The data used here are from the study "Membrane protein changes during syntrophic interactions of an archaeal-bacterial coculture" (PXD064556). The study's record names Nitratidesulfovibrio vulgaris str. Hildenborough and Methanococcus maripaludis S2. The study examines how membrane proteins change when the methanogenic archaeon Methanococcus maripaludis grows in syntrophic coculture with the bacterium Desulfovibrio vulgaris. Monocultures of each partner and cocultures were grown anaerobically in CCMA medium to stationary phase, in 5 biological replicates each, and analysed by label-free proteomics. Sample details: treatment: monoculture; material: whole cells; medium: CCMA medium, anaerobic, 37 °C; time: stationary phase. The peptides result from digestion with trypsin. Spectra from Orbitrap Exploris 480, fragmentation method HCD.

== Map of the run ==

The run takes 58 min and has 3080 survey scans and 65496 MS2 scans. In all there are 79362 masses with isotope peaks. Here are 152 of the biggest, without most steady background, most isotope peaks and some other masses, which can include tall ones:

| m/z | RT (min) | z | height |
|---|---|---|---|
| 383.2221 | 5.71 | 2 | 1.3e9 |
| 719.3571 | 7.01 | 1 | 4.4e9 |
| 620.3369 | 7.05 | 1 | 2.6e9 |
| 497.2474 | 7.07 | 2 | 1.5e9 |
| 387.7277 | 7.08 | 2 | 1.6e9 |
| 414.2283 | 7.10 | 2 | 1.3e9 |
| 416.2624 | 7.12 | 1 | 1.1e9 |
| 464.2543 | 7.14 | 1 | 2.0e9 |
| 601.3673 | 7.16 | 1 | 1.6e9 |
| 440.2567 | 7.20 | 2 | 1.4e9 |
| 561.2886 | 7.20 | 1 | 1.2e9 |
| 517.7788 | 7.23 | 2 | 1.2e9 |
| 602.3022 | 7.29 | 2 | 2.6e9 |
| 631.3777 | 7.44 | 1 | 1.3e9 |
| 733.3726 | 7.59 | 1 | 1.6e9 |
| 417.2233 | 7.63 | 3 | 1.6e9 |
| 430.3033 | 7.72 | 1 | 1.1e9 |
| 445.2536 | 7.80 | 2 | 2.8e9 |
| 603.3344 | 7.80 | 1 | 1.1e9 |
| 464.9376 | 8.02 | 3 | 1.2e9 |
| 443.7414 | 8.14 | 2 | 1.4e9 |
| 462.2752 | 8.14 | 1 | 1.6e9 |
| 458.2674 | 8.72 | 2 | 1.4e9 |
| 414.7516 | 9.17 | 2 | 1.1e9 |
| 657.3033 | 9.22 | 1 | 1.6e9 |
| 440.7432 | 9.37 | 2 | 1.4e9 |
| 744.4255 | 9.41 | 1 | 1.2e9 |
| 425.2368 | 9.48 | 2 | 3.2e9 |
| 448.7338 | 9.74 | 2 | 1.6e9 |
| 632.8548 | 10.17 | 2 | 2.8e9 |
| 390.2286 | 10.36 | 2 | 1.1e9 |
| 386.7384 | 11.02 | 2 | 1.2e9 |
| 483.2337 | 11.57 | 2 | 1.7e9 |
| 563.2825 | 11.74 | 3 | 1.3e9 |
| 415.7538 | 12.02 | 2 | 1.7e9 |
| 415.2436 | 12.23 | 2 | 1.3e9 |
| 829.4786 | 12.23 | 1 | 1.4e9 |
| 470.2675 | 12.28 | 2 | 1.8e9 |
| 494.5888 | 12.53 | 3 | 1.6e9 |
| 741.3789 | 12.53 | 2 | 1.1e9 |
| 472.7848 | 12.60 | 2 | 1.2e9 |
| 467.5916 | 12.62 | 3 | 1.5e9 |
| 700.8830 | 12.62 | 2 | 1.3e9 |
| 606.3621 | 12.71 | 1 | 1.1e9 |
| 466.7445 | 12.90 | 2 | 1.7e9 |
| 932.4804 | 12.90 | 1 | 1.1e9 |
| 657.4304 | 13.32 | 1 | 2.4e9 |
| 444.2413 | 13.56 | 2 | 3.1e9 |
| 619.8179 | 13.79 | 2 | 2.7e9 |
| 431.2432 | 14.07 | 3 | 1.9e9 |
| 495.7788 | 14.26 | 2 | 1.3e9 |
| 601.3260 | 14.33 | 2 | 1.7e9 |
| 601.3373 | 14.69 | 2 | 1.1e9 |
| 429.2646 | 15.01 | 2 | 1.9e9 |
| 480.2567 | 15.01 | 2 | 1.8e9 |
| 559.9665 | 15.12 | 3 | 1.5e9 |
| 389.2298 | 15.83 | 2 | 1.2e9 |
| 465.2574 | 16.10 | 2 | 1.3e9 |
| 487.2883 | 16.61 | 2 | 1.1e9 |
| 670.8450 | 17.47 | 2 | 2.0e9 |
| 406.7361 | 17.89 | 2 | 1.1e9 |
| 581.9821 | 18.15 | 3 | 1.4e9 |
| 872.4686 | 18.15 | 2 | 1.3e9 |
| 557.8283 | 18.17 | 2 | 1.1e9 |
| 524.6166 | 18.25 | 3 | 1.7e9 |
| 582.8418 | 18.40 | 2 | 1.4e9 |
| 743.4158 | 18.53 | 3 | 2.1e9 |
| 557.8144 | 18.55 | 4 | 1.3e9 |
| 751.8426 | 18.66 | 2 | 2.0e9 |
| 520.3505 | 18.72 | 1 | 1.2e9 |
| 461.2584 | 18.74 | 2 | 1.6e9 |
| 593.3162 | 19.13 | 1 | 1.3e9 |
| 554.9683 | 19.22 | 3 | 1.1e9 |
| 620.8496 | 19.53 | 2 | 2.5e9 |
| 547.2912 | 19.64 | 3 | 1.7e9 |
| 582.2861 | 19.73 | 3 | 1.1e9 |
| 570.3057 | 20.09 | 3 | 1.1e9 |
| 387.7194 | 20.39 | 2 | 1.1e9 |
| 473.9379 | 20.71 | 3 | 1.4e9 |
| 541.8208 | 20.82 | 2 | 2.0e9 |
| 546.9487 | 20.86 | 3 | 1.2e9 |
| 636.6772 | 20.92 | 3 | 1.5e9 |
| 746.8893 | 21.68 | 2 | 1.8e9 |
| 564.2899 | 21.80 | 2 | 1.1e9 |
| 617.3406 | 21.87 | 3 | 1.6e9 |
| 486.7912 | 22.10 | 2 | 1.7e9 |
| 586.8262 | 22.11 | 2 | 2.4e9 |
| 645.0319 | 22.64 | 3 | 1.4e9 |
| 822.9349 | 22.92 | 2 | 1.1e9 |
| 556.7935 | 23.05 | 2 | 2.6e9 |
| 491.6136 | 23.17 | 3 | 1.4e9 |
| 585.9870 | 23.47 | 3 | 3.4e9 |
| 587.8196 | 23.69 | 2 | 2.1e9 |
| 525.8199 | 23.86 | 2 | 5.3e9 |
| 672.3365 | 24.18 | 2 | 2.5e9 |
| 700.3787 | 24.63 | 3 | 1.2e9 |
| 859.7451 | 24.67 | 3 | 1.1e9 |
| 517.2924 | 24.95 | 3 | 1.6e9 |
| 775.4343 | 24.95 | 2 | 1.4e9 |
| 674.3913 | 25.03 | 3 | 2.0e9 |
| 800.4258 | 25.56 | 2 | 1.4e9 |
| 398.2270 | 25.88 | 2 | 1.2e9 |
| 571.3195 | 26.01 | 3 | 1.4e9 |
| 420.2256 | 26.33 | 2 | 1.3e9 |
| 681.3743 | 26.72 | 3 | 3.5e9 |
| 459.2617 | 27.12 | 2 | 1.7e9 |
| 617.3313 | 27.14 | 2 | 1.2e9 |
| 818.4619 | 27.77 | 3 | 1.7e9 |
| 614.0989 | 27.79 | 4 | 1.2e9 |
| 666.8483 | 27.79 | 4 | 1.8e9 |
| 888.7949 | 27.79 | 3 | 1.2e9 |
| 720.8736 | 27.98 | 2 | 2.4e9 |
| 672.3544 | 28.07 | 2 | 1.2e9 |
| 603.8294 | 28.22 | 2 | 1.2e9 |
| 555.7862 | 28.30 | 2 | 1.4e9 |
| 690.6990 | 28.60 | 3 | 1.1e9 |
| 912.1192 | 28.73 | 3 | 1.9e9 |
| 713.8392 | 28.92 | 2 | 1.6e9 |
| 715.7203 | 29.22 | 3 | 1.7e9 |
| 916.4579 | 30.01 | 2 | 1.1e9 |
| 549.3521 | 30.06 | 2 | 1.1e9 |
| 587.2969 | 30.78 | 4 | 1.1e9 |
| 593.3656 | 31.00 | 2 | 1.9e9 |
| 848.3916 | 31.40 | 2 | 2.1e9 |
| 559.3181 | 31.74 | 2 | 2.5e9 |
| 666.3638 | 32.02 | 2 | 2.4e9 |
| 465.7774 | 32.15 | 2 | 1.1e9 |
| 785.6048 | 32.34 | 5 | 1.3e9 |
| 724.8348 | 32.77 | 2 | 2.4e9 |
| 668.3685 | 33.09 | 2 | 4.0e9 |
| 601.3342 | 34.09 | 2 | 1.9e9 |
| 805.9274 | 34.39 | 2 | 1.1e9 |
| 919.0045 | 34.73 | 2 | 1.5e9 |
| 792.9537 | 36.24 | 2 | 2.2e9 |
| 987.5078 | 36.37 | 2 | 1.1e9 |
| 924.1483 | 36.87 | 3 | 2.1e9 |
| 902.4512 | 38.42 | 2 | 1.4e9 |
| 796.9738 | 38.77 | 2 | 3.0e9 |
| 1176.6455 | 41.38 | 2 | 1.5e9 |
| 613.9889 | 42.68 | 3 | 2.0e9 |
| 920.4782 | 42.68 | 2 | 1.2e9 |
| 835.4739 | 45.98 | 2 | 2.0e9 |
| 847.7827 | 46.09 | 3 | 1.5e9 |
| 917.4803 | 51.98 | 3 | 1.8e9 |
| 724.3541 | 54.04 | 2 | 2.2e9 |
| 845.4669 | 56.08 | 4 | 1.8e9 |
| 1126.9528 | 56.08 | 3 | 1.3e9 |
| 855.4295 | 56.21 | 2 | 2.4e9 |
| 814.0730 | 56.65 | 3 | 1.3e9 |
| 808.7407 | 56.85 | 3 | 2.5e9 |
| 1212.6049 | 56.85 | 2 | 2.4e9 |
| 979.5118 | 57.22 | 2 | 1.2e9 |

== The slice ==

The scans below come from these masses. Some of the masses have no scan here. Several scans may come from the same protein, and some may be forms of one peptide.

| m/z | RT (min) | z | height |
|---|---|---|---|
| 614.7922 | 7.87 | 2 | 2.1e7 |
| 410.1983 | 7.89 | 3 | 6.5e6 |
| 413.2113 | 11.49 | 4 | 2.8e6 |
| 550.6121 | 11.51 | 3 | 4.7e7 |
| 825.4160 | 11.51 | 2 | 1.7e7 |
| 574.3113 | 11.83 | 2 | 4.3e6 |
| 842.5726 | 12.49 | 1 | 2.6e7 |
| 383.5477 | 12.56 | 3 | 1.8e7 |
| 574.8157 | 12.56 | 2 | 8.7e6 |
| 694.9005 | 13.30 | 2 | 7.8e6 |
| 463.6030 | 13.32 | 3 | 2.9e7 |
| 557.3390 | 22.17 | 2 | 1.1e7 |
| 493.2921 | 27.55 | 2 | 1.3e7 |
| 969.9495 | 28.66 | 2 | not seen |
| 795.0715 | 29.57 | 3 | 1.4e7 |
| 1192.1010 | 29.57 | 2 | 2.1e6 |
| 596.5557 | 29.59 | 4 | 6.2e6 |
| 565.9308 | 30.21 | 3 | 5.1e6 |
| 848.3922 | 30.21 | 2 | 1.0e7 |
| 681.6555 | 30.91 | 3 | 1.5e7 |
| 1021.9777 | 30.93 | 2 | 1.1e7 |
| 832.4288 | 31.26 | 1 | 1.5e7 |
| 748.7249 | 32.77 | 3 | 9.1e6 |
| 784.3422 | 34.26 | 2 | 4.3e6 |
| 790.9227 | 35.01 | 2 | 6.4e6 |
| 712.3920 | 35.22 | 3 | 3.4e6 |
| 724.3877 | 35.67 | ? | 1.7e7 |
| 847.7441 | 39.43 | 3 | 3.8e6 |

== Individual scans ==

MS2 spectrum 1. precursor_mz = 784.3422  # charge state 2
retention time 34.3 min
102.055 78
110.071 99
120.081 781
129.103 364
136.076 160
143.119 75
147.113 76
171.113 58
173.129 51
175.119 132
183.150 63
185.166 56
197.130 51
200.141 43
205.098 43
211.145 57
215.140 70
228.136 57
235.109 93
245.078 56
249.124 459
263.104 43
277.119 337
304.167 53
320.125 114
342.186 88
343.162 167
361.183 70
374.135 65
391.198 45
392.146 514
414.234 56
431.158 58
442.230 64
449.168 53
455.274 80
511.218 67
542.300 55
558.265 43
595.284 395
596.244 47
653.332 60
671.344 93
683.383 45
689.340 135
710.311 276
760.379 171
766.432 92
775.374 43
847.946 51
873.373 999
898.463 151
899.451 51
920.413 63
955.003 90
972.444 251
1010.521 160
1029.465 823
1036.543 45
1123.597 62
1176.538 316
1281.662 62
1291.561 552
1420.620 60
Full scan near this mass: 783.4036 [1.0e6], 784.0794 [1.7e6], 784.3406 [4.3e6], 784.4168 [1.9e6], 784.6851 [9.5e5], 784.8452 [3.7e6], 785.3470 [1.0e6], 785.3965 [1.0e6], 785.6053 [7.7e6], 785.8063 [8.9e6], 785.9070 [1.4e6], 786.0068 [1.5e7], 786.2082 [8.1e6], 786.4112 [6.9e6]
Best match: FEDFGVYDSFGER, probability 0.99
Fragment assignments: 102.055 immonium E, 120.081 immonium F, 136.076 immonium Y, 175.119 y1, 205.098 int. FG, 235.109 int. SF, 245.078 int. ED, 249.124 a2, 263.104 int. DF, 277.119 b2, 304.167 int. FGV, 320.125 int. DFG, 361.183 y3, 374.135 b3-H2O, 392.146 b3, 449.168 int. EDFG, 595.284 y5, 710.311 y6, 873.373 y7, 972.444 y8, 1029.465 y9, 1176.538 y10, 1291.561 y11

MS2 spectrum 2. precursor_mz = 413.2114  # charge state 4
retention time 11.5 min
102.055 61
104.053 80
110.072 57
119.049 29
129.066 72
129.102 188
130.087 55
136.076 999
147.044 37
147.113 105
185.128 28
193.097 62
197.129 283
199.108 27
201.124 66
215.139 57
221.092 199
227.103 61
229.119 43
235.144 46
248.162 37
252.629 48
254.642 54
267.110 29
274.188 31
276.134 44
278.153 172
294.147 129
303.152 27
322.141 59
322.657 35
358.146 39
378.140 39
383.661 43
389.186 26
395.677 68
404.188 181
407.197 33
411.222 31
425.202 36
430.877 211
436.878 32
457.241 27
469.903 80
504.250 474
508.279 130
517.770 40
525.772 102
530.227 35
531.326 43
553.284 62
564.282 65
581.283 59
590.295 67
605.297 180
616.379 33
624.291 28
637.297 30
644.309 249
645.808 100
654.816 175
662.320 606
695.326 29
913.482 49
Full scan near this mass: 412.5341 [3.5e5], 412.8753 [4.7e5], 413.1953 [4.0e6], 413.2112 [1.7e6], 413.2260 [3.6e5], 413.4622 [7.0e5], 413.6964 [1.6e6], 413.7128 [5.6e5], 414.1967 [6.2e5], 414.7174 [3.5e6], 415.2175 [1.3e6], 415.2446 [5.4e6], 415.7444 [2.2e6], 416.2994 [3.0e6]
Best match: EIVEEHYNKPYTK, probability 0.99
Fragment assignments: 102.055 a1, 110.072 immonium H, 129.102 y1-H2O, 130.087 y1-NH3, 136.076 immonium Y, 147.113 y1, 215.139 a2, 248.162 y2, 254.642 y4++, 411.222 y3, 436.878 y10+++, 457.241 y7++, 469.903 y11+++, 508.279 y4, 525.772 y8++, 581.283 y9-H2O++, 590.295 y9++, 645.808 y10-H2O++, 654.816 y10++, 913.482 y7
Probably mixed in: YGTPEMK (2+), giving 221.092 b2, 278.153 y2, 322.141 b3, 407.197 y3, 504.250 y4, 605.297 y5, 662.320 y6

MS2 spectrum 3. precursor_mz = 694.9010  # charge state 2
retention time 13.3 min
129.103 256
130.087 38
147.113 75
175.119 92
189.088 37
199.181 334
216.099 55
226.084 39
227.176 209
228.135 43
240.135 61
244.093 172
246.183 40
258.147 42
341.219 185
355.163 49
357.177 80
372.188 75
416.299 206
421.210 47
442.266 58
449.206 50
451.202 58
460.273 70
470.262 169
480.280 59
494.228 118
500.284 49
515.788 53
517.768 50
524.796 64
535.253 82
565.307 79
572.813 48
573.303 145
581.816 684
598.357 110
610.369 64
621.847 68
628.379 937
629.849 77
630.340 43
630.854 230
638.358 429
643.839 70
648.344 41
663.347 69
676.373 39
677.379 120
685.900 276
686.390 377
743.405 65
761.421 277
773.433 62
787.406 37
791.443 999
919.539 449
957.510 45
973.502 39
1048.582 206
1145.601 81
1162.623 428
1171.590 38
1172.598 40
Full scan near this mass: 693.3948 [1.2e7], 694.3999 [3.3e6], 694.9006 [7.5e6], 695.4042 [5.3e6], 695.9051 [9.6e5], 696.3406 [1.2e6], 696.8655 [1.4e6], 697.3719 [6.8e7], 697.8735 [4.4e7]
Best match: ILNEKYPDRIK, probability 0.98
Fragment assignments: 129.103 y1-H2O, 130.087 y1-NH3, 147.113 y1, 199.181 a2, 216.099 int. NE-CO, 226.084 int. NE-H2O, 227.176 b2, 228.135 int. LN, 240.135 int. EK-H2O, 244.093 int. NE, 258.147 int. EK, 341.219 b3, 357.177 int. LNE, 372.188 int. NEK, 416.299 y3, 421.210 int. EKY, 442.266 a4, 460.273 y7++, 470.262 b4, 515.788 y8-H2O++, 524.796 y8++, 535.253 int. NEKY, 565.307 b9++, 572.813 y9-H2O++, 573.303 y9-NH3++, 581.816 y9++, 598.357 b5, 610.369 y5-H2O, 621.847 b10++, 628.379 y5, 629.849 y10-NH3++, 638.358 y10++, 685.900 p-H2O++, 686.390 p-NH3++, 743.405 b6-H2O, 761.421 b6, 773.433 y6-H2O, 791.443 y6, 919.539 y7, 973.502 b8, 1048.582 y8, 1145.601 y9-NH3, 1162.623 y9

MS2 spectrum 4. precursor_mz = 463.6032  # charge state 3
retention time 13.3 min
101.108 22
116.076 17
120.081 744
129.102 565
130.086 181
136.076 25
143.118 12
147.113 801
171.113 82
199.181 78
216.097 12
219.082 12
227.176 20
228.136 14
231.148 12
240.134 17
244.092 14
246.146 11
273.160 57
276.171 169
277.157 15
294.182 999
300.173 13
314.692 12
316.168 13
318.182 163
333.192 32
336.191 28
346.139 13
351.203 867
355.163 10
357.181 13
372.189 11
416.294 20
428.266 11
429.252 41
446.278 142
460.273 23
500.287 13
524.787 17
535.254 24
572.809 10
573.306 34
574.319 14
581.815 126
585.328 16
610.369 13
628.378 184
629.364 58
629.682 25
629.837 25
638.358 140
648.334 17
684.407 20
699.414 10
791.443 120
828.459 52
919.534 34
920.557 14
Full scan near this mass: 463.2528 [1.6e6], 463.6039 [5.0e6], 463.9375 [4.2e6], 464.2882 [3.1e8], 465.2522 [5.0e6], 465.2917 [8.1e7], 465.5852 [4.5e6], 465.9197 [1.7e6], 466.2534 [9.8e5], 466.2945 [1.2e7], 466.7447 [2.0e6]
Same neutral mass as scan 3, in a different charge state and at about the same time. The peaks in common include that scan's y3, y5, y6, y7, y7++, y8++, y9++ and y10++.
Best match: ILNEKYPDRIK, probability 0.80; or ILNEKYPERVK, probability 0.20
The fragments do not clearly separate these candidates.
Fragment assignments under the best match: 101.108 immonium K, 129.102 y1-H2O, 130.086 y1-NH3, 136.076 immonium Y, 147.113 y1, 199.181 a2, 227.176 b2, 314.692 y5++, 372.189 int. NEK, 416.294 y3, 460.273 y7++, 524.787 y8++, 535.254 int. NEKY, 572.809 y9-H2O++, 573.306 y9-NH3++, 581.815 y9++, 610.369 y5-H2O, 628.378 y5, 629.837 y10-NH3++, 638.358 y10++, 791.443 y6, 919.534 y7

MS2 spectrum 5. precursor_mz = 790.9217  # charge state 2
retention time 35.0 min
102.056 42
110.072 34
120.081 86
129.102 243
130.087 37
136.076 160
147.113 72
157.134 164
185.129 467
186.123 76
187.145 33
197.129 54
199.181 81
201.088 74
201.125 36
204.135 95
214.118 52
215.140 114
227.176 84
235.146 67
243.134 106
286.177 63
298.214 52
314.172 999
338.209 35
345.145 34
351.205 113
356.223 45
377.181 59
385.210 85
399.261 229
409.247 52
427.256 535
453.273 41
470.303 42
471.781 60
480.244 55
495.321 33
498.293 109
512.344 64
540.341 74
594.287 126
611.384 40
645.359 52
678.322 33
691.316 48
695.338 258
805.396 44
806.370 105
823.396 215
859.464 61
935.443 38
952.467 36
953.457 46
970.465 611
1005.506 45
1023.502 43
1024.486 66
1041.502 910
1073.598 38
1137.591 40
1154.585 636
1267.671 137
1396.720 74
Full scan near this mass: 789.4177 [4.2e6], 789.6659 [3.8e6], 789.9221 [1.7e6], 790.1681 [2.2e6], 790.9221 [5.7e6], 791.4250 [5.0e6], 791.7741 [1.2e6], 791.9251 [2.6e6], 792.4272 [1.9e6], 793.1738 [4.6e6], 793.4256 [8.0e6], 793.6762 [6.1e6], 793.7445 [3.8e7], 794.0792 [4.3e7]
Best match: LAEIIAFQTNEFGK, probability 0.99
Fragment assignments: 102.056 immonium E, 120.081 immonium F, 129.102 y1-H2O, 130.087 y1-NH3, 147.113 y1, 157.134 a2, 185.129 b2, 186.123 y2-H2O, 199.181 int. II-CO, 201.088 int. AE, 204.135 y2, 215.140 int. EI-CO, 227.176 int. II, 243.134 int. EI, 286.177 a3, 298.214 int. IIA, 314.172 b3, 351.205 y3, 377.181 int. FQT, 399.261 a4, 409.247 b4-H2O, 427.256 b4, 480.244 y4, 512.344 a5, 540.341 b5, 594.287 y5, 695.338 y6, 806.370 y7-NH3, 823.396 y7, 970.465 y8, 1041.502 y9, 1154.585 y10, 1267.671 y11, 1396.720 y12

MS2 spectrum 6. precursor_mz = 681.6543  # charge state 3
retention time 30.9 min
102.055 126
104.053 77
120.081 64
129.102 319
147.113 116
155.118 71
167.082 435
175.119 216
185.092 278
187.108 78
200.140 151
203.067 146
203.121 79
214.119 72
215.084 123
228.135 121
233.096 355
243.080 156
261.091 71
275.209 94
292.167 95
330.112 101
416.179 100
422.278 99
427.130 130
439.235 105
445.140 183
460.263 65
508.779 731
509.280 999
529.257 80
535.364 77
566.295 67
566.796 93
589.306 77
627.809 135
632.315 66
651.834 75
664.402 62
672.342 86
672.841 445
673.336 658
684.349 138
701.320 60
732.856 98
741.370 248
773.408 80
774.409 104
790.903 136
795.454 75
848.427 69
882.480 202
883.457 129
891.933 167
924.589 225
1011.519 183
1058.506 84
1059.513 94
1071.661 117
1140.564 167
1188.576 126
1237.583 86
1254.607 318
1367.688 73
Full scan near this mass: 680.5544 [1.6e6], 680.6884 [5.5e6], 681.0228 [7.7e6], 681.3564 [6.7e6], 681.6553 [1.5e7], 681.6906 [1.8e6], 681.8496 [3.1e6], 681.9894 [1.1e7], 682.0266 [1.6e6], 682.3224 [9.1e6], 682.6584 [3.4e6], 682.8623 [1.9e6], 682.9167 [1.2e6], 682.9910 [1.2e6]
Best match: EMSDVNLNEESMELFKK, probability 0.99
Fragment assignments: 102.055 a1, 104.053 immonium M, 120.081 immonium F, 129.102 y1-H2O, 147.113 y1, 233.096 a2, 243.080 b2-H2O, 261.091 b2, 275.209 y2, 330.112 b3-H2O, 416.179 int. SDVN, 422.278 y3, 445.140 b4-H2O, 535.364 y4, 627.809 y10++, 664.402 y5, 684.349 y11++, 732.856 y12-NH3++, 741.370 y12++, 790.903 y13++, 795.454 y6, 848.427 y14++, 882.480 y7, 891.933 y15++, 1011.519 y8, 1140.564 y9, 1237.583 y10-NH3, 1254.607 y10, 1367.688 y11

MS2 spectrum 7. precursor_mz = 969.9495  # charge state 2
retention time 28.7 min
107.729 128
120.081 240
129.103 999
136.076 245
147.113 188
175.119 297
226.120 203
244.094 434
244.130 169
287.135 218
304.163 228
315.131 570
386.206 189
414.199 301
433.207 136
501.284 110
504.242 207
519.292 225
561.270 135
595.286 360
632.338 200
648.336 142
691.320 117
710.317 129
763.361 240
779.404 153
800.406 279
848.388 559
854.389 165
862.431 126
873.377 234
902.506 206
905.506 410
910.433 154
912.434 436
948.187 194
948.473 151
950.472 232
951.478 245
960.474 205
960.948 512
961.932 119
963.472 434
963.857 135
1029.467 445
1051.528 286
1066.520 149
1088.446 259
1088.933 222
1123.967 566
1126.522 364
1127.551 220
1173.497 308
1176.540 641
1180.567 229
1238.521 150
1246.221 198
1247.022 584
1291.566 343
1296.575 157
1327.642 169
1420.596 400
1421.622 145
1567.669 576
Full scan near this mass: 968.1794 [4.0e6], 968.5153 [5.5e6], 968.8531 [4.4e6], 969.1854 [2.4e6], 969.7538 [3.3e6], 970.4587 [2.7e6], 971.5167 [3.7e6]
Relative to scan 1, this peptide measures about 371.21 Da heavier. Shared peaks include that scan's y1, y5, y6, y7, y9, y10 and y11. Shifted by that mass: that scan's b2 to 648.336 (b5 here), b3 to 763.361 (b6 here).
Best match: DKKFEDFGVYDSFGER, probability 0.99
Fragment assignments: 120.081 immonium F, 136.076 immonium Y, 175.119 y1, 226.120 b2-H2O, 244.130 b2, 287.135 y2-NH3, 304.163 y2, 501.284 b4-H2O, 519.292 b4, 595.286 y5, 648.336 b5, 710.317 y6, 763.361 b6, 848.388 y14++, 873.377 y7, 910.433 b7, 912.434 y15++, 960.948 p-H2O++, 1029.467 y9, 1066.520 b9, 1176.540 y10, 1291.566 y11, 1420.596 y12, 1567.669 y13

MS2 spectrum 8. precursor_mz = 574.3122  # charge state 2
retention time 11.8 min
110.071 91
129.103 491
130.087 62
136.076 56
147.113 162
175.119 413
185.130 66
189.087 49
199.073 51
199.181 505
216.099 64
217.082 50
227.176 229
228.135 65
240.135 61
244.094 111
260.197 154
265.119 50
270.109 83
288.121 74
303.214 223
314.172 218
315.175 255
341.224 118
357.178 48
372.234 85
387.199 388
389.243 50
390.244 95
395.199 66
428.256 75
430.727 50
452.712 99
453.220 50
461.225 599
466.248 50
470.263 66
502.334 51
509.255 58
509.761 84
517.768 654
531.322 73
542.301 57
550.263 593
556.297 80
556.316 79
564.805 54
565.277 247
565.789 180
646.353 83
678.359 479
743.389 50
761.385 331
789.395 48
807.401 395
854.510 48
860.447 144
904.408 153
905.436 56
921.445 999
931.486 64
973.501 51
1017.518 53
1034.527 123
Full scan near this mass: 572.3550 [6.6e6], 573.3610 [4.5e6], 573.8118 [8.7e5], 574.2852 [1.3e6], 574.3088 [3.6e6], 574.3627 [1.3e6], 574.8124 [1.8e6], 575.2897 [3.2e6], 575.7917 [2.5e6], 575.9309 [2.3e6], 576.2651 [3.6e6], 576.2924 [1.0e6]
Compared with scan 3, the neutral mass is about 241.18 Da lighter. The peaks in common include scan 3's b2, b4 and b8. Shifted by that mass: scan 3's y3 to 175.119 (y1 here), y5 to 387.199 (y3 here), y6 to 550.263 (y4 here), y7 to 678.359 (y5 here), y8 to 807.401 (y6 here).
Best match: ILNEKYPDR, probability 0.99
Fragment assignments: 136.076 immonium Y, 175.119 y1, 199.181 a2, 216.099 int. NE-CO, 227.176 b2, 228.135 int. LN, 244.094 int. NE, 357.178 int. LNE, 387.199 y3, 395.199 y6-H2O++, 452.712 y7-NH3++, 461.225 y7++, 470.263 b4, 509.255 y8-NH3++, 517.768 y8++, 550.263 y4, 678.359 y5, 789.395 y6-H2O, 807.401 y6, 921.445 y7, 973.501 b8, 1034.527 y8

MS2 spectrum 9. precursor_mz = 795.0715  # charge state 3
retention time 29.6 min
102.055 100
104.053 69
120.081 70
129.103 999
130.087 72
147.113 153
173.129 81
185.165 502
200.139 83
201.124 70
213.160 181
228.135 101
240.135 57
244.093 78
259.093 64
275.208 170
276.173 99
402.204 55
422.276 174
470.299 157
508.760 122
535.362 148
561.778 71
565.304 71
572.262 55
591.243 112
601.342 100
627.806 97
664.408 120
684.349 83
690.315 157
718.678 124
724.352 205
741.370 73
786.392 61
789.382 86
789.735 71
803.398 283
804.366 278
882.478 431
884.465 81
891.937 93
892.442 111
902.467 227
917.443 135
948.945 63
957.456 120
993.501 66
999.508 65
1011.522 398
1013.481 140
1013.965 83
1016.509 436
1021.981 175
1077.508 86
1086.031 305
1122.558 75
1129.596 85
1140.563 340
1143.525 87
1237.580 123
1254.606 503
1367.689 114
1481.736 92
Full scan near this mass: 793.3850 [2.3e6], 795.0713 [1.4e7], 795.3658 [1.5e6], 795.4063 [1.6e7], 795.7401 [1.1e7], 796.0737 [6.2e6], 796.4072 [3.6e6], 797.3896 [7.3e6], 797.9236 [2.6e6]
Relative to scan 6, this peptide measures about 340.25 Da heavier. Recurring here: that scan's y8, y9, y10, y10++, y11, y11++, y12++ and y15++. Moved by the same mass: scan 6's b2 to 601.342 (b5 here).
Best match: LVKEMSDVNLNEESMELFKK, probability 0.99
Fragment assignments: 102.055 immonium E, 104.053 immonium M, 120.081 immonium F, 129.103 y1-H2O, 130.087 y1-NH3, 147.113 y1, 185.165 a2, 200.139 int. NL-CO, 213.160 b2, 228.135 int. NL, 244.093 int. NE, 259.093 int. EE, 275.208 y2, 276.173 int. FK, 402.204 b7++, 422.276 y3, 470.299 b4, 508.760 b9++, 535.362 y4, 561.778 y9-H2O++, 565.304 b10++, 601.342 b5, 627.806 y10++, 664.408 y5, 684.349 y11++, 724.352 y18+++, 741.370 y12++, 803.398 b7, 882.478 y7, 884.465 b8-H2O, 891.937 y15++, 892.442 y15++ isotope, 902.467 b8, 948.945 y16-NH3++, 957.456 y16++, 1011.522 y8, 1016.509 b9, 1021.981 y17++, 1077.508 y18-NH3++, 1086.031 y18++, 1122.558 y9-H2O, 1129.596 b10, 1140.563 y9, 1237.580 y10-NH3, 1254.606 y10, 1367.689 y11, 1481.736 y12

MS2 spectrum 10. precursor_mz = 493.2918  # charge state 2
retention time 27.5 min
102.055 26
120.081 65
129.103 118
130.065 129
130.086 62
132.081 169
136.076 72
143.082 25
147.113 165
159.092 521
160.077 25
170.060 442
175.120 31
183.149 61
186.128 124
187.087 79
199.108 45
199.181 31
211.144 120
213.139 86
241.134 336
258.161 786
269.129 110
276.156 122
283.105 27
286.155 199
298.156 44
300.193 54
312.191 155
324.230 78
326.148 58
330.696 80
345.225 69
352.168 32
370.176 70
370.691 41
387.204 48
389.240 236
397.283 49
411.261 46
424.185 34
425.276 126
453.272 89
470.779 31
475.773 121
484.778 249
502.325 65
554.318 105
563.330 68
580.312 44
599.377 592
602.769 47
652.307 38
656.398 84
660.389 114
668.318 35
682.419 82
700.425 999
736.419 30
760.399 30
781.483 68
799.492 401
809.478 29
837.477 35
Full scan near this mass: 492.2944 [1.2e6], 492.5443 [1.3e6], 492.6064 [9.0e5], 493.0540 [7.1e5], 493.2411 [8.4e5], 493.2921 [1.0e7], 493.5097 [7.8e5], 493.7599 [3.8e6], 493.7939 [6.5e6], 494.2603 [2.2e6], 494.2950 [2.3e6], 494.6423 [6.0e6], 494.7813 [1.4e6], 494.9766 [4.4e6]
Best match: WVTPIIEK, probability 0.99
Fragment assignments: 102.055 immonium E, 129.103 y1-H2O, 130.086 y1-NH3, 147.113 y1, 159.092 immonium W, 183.149 int. PI-CO, 199.108 int. TP, 211.144 int. PI, 258.161 a2, 276.156 y2, 286.155 b2, 300.193 y5++, 312.191 int. TPI, 324.230 int. PII, 387.204 b3, 389.240 y3, 411.261 int. VTPI, 425.276 int. TPII, 453.272 int. PIIE, 484.778 p-NH3++, 502.325 y4, 599.377 y5, 682.419 y6-H2O, 700.425 y6, 781.483 y7-H2O, 799.492 y7

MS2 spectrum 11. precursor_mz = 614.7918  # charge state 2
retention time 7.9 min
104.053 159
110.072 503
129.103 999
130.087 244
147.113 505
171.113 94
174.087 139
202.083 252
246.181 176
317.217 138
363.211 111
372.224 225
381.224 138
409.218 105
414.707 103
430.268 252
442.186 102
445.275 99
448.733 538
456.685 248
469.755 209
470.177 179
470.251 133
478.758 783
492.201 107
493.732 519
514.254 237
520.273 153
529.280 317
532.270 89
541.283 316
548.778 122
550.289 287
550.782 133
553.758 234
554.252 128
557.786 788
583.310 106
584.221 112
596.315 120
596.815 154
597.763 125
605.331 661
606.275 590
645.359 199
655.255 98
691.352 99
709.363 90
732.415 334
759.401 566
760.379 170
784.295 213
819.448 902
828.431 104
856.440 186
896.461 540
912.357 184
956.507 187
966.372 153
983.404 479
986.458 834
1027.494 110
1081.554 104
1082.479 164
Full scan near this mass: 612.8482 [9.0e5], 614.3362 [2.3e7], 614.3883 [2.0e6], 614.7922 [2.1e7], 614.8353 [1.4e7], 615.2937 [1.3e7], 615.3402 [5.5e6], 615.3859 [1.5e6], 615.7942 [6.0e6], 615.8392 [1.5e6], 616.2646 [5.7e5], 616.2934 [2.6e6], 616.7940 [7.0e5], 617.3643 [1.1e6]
Best match: NSMHNAEQAVK, probability 0.99
Fragment assignments: 104.053 immonium M, 110.072 immonium H, 129.103 y1-H2O, 130.087 y1-NH3, 147.113 y1, 174.087 a2, 202.083 b2, 246.181 y2, 317.217 y3, 442.186 a4, 445.275 y4, 448.733 y8++, 456.685 b8++, 470.177 b4, 492.201 b9++, 514.254 y9++, 584.221 b5, 606.275 p-NH3++, 645.359 y6, 655.255 b6, 759.401 y7, 784.295 b7, 896.461 y8, 912.357 b8, 966.372 b9-NH3, 983.404 b9, 1027.494 y9, 1082.479 b10
Probably mixed in: IGTHSGRFPQK (2+), giving 171.113 b2, 372.224 y3, 409.218 b4, 732.415 y6, 819.448 y7, 856.440 b8, 956.507 y8, 1081.554 b10

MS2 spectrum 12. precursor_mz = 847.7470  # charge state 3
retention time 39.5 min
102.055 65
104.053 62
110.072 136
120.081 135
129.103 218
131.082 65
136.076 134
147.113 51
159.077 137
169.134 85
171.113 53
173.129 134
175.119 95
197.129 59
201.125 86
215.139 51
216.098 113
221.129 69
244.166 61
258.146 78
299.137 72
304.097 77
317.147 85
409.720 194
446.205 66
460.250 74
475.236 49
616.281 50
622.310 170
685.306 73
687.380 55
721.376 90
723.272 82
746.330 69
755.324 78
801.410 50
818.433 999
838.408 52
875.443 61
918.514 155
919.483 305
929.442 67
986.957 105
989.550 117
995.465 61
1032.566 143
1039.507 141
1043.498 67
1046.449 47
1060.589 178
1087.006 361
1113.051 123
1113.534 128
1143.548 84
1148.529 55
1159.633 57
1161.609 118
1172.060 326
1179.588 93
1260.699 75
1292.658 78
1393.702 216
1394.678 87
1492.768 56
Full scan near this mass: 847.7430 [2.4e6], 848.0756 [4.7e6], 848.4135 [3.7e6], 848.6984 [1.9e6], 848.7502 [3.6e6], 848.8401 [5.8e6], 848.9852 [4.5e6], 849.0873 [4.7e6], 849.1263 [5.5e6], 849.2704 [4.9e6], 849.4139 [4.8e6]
Best match: TGGTFGNNYHVTMELTPVFNWR, probability 0.90
Fragment assignments: 102.055 immonium E, 104.053 immonium M, 110.072 immonium H, 120.081 immonium F, 131.082 a2, 136.076 immonium Y, 159.077 b2, 169.134 int. PV-CO, 173.129 int. VT-CO, 175.119 y1, 197.129 int. PV, 201.125 int. VT, 215.139 int. LT, 216.098 b3, 299.137 b4-H2O, 317.147 b4, 409.720 y6++, 446.205 b5-H2O, 460.250 y7++, 475.236 y3, 616.281 b12-H2O++, 622.310 y4, 721.376 y5, 746.330 b14-H2O++, 755.324 b14++, 801.410 y6-NH3, 818.433 y6, 919.483 y7, 1032.566 y8, 1039.507 y17++, 1113.051 y18++, 1148.529 b11, 1161.609 y9, 1292.658 y10, 1393.702 y11, 1492.768 y12
Probably mixed in: DMGMTVAAGMAIQVTAK (2+), giving 147.113 y1, 304.097 b3, 918.514 y9, 989.550 y10, 1060.589 y11, 1260.699 y13

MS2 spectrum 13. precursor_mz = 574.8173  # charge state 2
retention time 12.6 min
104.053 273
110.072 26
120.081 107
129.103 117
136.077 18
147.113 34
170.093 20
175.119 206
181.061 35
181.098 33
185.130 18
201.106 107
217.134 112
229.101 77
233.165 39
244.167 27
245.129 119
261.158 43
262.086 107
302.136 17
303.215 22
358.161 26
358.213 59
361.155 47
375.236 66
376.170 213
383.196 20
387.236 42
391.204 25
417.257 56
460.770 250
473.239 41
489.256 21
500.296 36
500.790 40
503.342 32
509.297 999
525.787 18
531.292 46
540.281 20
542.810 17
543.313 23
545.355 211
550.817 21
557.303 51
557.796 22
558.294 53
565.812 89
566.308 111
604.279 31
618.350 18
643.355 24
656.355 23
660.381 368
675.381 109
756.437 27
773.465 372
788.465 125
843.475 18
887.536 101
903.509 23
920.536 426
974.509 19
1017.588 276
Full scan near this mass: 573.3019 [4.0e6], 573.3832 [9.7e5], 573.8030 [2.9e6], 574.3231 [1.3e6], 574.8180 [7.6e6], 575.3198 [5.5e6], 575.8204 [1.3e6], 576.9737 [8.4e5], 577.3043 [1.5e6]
Best match: MPFIDKNKR, probability 0.99
Fragment assignments: 104.053 immonium M, 120.081 immonium F, 175.119 y1, 201.106 a2, 217.134 int. PF-CO, 229.101 b2, 233.165 int. FI-CO, 245.129 int. PF, 261.158 int. FI, 303.215 y2, 358.161 b3-H2O, 358.213 int. PFI, 376.170 b3, 387.236 y6++, 417.257 y3, 460.770 y7++, 473.239 int. PFID, 489.256 b4, 500.296 y8-H2O++, 509.297 y8++, 545.355 y4, 565.812 p-H2O++, 566.308 p-NH3++, 604.279 b5, 643.355 y5-NH3, 660.381 y5, 756.437 y6-NH3, 773.465 y6, 903.509 y7-NH3, 920.536 y7, 974.509 b8, 1017.588 y8

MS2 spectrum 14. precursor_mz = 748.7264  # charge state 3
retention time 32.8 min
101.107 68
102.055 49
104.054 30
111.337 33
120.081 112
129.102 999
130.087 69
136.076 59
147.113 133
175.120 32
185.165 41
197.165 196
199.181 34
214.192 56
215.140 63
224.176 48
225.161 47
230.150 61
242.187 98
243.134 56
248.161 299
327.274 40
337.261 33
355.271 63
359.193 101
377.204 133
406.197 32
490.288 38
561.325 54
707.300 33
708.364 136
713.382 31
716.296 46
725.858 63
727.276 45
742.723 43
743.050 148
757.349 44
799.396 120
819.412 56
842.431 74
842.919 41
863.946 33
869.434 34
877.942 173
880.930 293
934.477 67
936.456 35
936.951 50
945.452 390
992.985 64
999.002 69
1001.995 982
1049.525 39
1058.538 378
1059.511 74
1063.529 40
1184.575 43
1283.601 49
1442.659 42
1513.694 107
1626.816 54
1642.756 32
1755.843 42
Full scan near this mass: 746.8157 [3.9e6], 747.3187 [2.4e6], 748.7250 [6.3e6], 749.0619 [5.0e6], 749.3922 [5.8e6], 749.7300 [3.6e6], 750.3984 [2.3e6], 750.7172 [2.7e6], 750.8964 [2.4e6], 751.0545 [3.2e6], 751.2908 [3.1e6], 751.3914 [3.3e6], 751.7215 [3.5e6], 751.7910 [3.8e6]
Best match: KIIEYFVNRFDEEAIETK, probability 0.99
Fragment assignments: 101.107 a1, 102.055 immonium E, 120.081 immonium F, 129.102 y1-H2O, 130.087 y1-NH3, 136.076 immonium Y, 147.113 y1, 214.192 a2, 215.140 int. IE-CO, 224.176 b2-H2O, 225.161 b2-NH3, 230.150 y2-H2O, 242.187 b2, 243.134 int. IE, 248.161 y2, 327.274 a3, 337.261 b3-H2O, 355.271 b3, 359.193 y3-H2O, 377.204 y3, 406.197 int. IEY, 490.288 y4, 561.325 y5, 713.382 b11++, 725.858 y12++, 742.723 p-H2O+++, 743.050 p-NH3+++, 799.396 y13++, 819.412 y7, 842.431 b13++, 869.434 b14-NH3++, 877.942 b14++, 880.930 y14++, 934.477 b15++, 945.452 y15++, 992.985 y16-H2O++, 999.002 b16++, 1001.995 y16++, 1049.525 b17++, 1058.538 y17++

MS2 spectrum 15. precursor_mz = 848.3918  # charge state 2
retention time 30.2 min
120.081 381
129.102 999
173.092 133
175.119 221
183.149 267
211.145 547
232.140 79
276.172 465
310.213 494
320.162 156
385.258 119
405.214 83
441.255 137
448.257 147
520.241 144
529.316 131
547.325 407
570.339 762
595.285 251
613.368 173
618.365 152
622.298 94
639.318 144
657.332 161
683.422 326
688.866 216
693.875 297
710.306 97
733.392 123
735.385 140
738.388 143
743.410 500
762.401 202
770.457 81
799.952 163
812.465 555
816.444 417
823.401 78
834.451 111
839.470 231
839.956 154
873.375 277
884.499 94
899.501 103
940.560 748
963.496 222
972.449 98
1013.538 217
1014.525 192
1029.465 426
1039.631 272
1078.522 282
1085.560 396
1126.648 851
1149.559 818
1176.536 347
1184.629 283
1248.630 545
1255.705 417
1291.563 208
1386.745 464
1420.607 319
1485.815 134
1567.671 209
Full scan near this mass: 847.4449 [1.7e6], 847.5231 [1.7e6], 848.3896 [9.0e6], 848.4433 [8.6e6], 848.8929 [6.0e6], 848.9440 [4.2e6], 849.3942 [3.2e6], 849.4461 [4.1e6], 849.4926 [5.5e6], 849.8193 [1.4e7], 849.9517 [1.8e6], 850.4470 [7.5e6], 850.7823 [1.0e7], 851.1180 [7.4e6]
Relative to scan 1, this peptide measures about 128.10 Da heavier. The peaks in common include scan 1's y1, y5, y6, y7, y8, y9, y10 and y11. Shifted by that mass: that scan's b2 to 405.214 (b3 here), b3 to 520.241 (b4 here).
Best match: KFEDFGVYDSFGER, probability 0.99
Fragment assignments: 120.081 immonium F, 175.119 y1, 276.172 b2, 405.214 b3, 520.241 b4, 595.285 y5, 710.306 y6, 823.401 b7, 873.375 y7, 972.449 y8, 1029.465 y9, 1176.536 y10, 1291.563 y11, 1420.607 y12, 1567.671 y13
Probably mixed in: TAFKVADEVLM[Oxidation]NSVR (2+), giving 173.092 b2, 320.162 b3, 448.257 b4, 547.325 b5, 618.365 b6, 622.298 y5, 733.392 b7, 735.385 y6, 834.451 y7, 963.496 y8, 1078.522 y9, 1149.559 y10, 1248.630 y11

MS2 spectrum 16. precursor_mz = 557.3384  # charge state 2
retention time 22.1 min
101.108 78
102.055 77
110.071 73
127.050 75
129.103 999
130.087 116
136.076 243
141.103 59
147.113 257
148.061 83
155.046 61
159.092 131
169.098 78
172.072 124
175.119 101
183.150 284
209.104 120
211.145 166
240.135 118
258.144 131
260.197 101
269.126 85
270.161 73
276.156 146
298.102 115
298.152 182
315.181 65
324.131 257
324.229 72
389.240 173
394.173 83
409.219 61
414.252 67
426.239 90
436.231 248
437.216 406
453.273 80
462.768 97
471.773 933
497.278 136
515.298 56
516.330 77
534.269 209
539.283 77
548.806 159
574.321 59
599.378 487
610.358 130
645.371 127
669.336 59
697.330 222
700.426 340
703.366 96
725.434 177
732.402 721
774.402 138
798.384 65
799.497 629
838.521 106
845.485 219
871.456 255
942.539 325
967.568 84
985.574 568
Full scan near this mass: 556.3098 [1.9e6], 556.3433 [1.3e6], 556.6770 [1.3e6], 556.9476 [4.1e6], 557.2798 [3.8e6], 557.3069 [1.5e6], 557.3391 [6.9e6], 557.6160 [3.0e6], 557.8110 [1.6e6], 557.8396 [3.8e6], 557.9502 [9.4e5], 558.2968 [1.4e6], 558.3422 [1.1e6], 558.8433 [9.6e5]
Relative to scan 10, this peptide measures about 128.09 Da heavier. Shared peaks include scan 10's y1, y2, y3, y5, y6 and y7. Moved by the same mass: scan 10's b2 to 414.252 (b3 here), b3 to 515.298 (b4 here).
Best match: KWVTPIIEK, probability 0.99
Fragment assignments: 101.108 a1, 102.055 immonium E, 129.103 y1-H2O, 130.087 y1-NH3, 147.113 y1, 159.092 immonium W, 258.144 y2-H2O, 276.156 y2, 298.152 b2-NH3, 315.181 b2, 324.229 int. PII, 389.240 y3, 414.252 b3, 453.273 int. PIIE, 515.298 b4, 599.378 y5, 700.426 y6, 725.434 b6, 799.497 y7, 838.521 b7, 967.568 b8, 985.574 y8
Probably mixed in: AHDLPYTPAEKALNE (3+), giving 148.061 y1, 209.104 b2, 324.131 b3, 437.216 b4, 534.269 b5, 574.321 y5, 697.330 b6, 703.366 y6, 774.402 y7, 798.384 b7, 871.456 y8

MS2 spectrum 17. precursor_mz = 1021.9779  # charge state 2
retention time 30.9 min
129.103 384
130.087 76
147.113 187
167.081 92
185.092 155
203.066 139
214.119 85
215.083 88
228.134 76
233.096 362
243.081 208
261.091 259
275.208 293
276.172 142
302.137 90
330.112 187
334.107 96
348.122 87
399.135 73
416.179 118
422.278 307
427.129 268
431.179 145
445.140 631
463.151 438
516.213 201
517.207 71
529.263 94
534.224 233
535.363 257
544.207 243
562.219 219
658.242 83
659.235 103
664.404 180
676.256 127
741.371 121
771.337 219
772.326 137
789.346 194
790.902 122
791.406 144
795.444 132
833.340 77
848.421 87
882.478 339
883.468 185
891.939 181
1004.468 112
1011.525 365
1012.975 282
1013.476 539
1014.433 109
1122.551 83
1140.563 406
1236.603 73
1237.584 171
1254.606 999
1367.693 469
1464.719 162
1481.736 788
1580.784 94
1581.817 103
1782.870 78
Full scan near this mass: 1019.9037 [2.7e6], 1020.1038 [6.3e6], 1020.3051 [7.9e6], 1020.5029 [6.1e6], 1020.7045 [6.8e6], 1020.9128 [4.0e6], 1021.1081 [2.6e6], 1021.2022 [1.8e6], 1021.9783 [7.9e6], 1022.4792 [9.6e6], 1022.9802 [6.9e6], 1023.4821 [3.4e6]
The same neutral mass as scan 6, at another charge and at about the same time. The peaks in common include scan 6's y8, y9, y10, y11, y12++, y13++, y14++ and y15++.
Best match: EMSDVNLNEESMELFKK, probability 0.99
Fragment assignments: 129.103 y1-H2O, 130.087 y1-NH3, 147.113 y1, 203.066 int. SD, 214.119 int. VN, 228.134 int. NL, 233.096 a2, 243.081 b2-H2O, 261.091 b2, 275.208 y2, 276.172 int. FK, 302.137 int. SDV, 330.112 b3-H2O, 334.107 int. MSD, 348.122 b3, 416.179 int. SDVN, 422.278 y3, 445.140 b4-H2O, 463.151 b4, 534.224 a5, 535.363 y4, 544.207 b5-H2O, 562.219 b5, 659.235 b6-NH3, 664.404 y5, 676.256 b6, 741.371 y12++, 771.337 b7-H2O, 772.326 b7-NH3, 789.346 b7, 790.902 y13++, 791.406 y13++ isotope, 795.444 y6, 848.421 y14++, 882.478 y7, 891.939 y15++, 1011.525 y8, 1012.975 p-H2O++, 1013.476 p-H2O++ isotope, 1122.551 y9-H2O, 1140.563 y9, 1236.603 y10-H2O, 1237.584 y10-NH3, 1254.606 y10, 1367.693 y11, 1464.719 y12-NH3, 1481.736 y12, 1782.870 y15

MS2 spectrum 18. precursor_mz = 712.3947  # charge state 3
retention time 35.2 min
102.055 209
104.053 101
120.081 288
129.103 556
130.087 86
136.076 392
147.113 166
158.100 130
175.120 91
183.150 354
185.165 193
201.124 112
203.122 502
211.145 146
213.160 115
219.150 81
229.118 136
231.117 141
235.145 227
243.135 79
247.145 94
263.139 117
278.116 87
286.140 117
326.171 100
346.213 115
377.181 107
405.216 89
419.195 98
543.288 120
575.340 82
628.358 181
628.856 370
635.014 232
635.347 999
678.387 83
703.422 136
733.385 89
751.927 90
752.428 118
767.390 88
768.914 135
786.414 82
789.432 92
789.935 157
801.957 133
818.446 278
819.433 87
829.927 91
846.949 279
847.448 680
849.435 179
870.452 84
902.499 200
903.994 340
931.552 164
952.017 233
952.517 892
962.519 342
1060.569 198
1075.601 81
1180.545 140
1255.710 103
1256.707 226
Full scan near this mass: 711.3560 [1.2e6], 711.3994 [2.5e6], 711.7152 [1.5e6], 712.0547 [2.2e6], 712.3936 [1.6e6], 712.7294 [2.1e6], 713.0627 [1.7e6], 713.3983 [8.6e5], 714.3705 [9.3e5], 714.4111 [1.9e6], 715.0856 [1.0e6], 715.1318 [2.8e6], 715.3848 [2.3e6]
Best match: VLEKYSELLEIDWKLKE, probability 0.90
Fragment assignments: 102.055 immonium E, 136.076 immonium Y, 185.165 a2, 213.160 b2, 703.422 y5, 818.446 y6, 849.435 b7, 962.519 b8, 1060.569 y8, 1075.601 b9

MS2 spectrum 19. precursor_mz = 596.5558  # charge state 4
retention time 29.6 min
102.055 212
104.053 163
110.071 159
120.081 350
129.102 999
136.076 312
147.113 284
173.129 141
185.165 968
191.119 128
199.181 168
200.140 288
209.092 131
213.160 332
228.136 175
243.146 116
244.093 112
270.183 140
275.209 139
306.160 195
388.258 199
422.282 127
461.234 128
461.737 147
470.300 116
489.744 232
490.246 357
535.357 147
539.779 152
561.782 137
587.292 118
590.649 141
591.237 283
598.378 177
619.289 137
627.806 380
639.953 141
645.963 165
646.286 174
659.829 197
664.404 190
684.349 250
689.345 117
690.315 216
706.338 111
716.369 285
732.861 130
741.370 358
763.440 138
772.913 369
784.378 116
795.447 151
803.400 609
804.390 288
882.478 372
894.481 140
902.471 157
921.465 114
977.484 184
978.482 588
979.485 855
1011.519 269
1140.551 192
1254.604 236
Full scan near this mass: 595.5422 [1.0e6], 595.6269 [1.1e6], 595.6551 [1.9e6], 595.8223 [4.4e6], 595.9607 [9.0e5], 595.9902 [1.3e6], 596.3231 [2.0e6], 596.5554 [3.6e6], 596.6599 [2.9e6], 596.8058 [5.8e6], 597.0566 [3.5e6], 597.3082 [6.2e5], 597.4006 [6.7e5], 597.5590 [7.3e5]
The same neutral mass as scan 9, in a different charge state and at about the same time. Recurring here: that scan's y4, y5, y7, y8, y10, y10++, y11++ and y12++.
Best match: LVKEMSDVNLNEESMELFKK, probability 0.99
Fragment assignments: 102.055 immonium E, 104.053 immonium M, 120.081 immonium F, 129.102 y1-H2O, 147.113 y1, 185.165 a2, 213.160 b2, 275.209 y2, 422.282 y3, 470.300 b4, 535.357 y4, 561.782 y9-H2O++, 619.289 y10-NH3++, 627.806 y10++, 664.404 y5, 684.349 y11++, 732.861 y12-NH3++, 741.370 y12++, 795.447 y6, 803.400 b7, 882.478 y7, 902.471 b8, 1011.519 y8, 1254.604 y10

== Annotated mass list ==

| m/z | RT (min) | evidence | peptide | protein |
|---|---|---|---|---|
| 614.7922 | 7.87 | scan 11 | NSMHNAEQAVK | Glyceraldehyde-3-phosphate ferredoxin oxidoreductase (Q6LYP3) |
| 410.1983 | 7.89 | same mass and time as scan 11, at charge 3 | NSMHNAEQAVK | Glyceraldehyde-3-phosphate ferredoxin oxidoreductase (Q6LYP3) |
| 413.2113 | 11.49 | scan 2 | EIVEEHYNKPYTK | Glyceraldehyde-3-phosphate ferredoxin oxidoreductase (Q6LYP3) |
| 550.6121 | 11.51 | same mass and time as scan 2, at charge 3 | EIVEEHYNKPYTK | Glyceraldehyde-3-phosphate ferredoxin oxidoreductase (Q6LYP3) |
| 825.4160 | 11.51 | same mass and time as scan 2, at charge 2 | EIVEEHYNKPYTK | Glyceraldehyde-3-phosphate ferredoxin oxidoreductase (Q6LYP3) |
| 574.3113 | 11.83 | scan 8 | ILNEKYPDR | Glyceraldehyde-3-phosphate ferredoxin oxidoreductase (Q6LYP3) |
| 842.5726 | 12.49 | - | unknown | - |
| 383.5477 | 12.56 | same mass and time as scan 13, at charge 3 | MPFIDKNKR | Glyceraldehyde-3-phosphate ferredoxin oxidoreductase (Q6LYP3) |
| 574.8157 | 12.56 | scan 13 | MPFIDKNKR | Glyceraldehyde-3-phosphate ferredoxin oxidoreductase (Q6LYP3) |
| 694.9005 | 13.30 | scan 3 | ILNEKYPDRIK | Glyceraldehyde-3-phosphate ferredoxin oxidoreductase (Q6LYP3) |
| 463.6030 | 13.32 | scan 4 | ILNEKYPDRIK (uncertain) | Glyceraldehyde-3-phosphate ferredoxin oxidoreductase (Q6LYP3), if the peptide is right |
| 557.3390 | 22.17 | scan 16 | KWVTPIIEK | Glyceraldehyde-3-phosphate ferredoxin oxidoreductase (Q6LYP3) |
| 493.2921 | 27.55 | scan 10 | WVTPIIEK | Glyceraldehyde-3-phosphate ferredoxin oxidoreductase (Q6LYP3) |
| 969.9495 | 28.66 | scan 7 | DKKFEDFGVYDSFGER | Glyceraldehyde-3-phosphate ferredoxin oxidoreductase (Q6LYP3) |
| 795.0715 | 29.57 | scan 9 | LVKEMSDVNLNEESMELFKK | Glyceraldehyde-3-phosphate ferredoxin oxidoreductase (Q6LYP3) |
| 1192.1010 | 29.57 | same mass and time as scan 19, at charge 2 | LVKEMSDVNLNEESMELFKK | Glyceraldehyde-3-phosphate ferredoxin oxidoreductase (Q6LYP3) |
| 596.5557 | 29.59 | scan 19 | LVKEMSDVNLNEESMELFKK | Glyceraldehyde-3-phosphate ferredoxin oxidoreductase (Q6LYP3) |
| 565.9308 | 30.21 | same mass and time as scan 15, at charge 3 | KFEDFGVYDSFGER | Glyceraldehyde-3-phosphate ferredoxin oxidoreductase (Q6LYP3) |
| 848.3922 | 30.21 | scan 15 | KFEDFGVYDSFGER | Glyceraldehyde-3-phosphate ferredoxin oxidoreductase (Q6LYP3) |
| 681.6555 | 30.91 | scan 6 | EMSDVNLNEESMELFKK | Glyceraldehyde-3-phosphate ferredoxin oxidoreductase (Q6LYP3) |
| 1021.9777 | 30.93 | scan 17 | EMSDVNLNEESMELFKK | Glyceraldehyde-3-phosphate ferredoxin oxidoreductase (Q6LYP3) |
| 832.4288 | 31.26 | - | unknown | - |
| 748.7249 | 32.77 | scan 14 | KIIEYFVNRFDEEAIETK | Glyceraldehyde-3-phosphate ferredoxin oxidoreductase (Q6LYP3) |
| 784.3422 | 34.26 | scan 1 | FEDFGVYDSFGER | Glyceraldehyde-3-phosphate ferredoxin oxidoreductase (Q6LYP3) |
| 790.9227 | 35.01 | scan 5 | LAEIIAFQTNEFGK | Glyceraldehyde-3-phosphate ferredoxin oxidoreductase (Q6LYP3) |
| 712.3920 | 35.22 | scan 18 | VLEKYSELLEIDWKLKE | Glyceraldehyde-3-phosphate ferredoxin oxidoreductase (Q6LYP3) |
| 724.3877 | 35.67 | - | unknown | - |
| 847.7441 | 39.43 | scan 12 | TGGTFGNNYHVTMELTPVFNWR | Glyceraldehyde-3-phosphate ferredoxin oxidoreductase (Q6LYP3) |

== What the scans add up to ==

- Scans 1, 2, 3, 5, 6, 7, 8, 9, 10, 11, 12, 13, 14, 15, 16, 17, 18 and 19: 16 peptides of Glyceraldehyde-3-phosphate ferredoxin oxidoreductase (MMP0945, Q6LYP3). These scans cover residues 211-223, 240-270, 276-293, 394-418, 430-456, 519-547 and 597-613 of its 613 residues. Scan 4 may belong here too.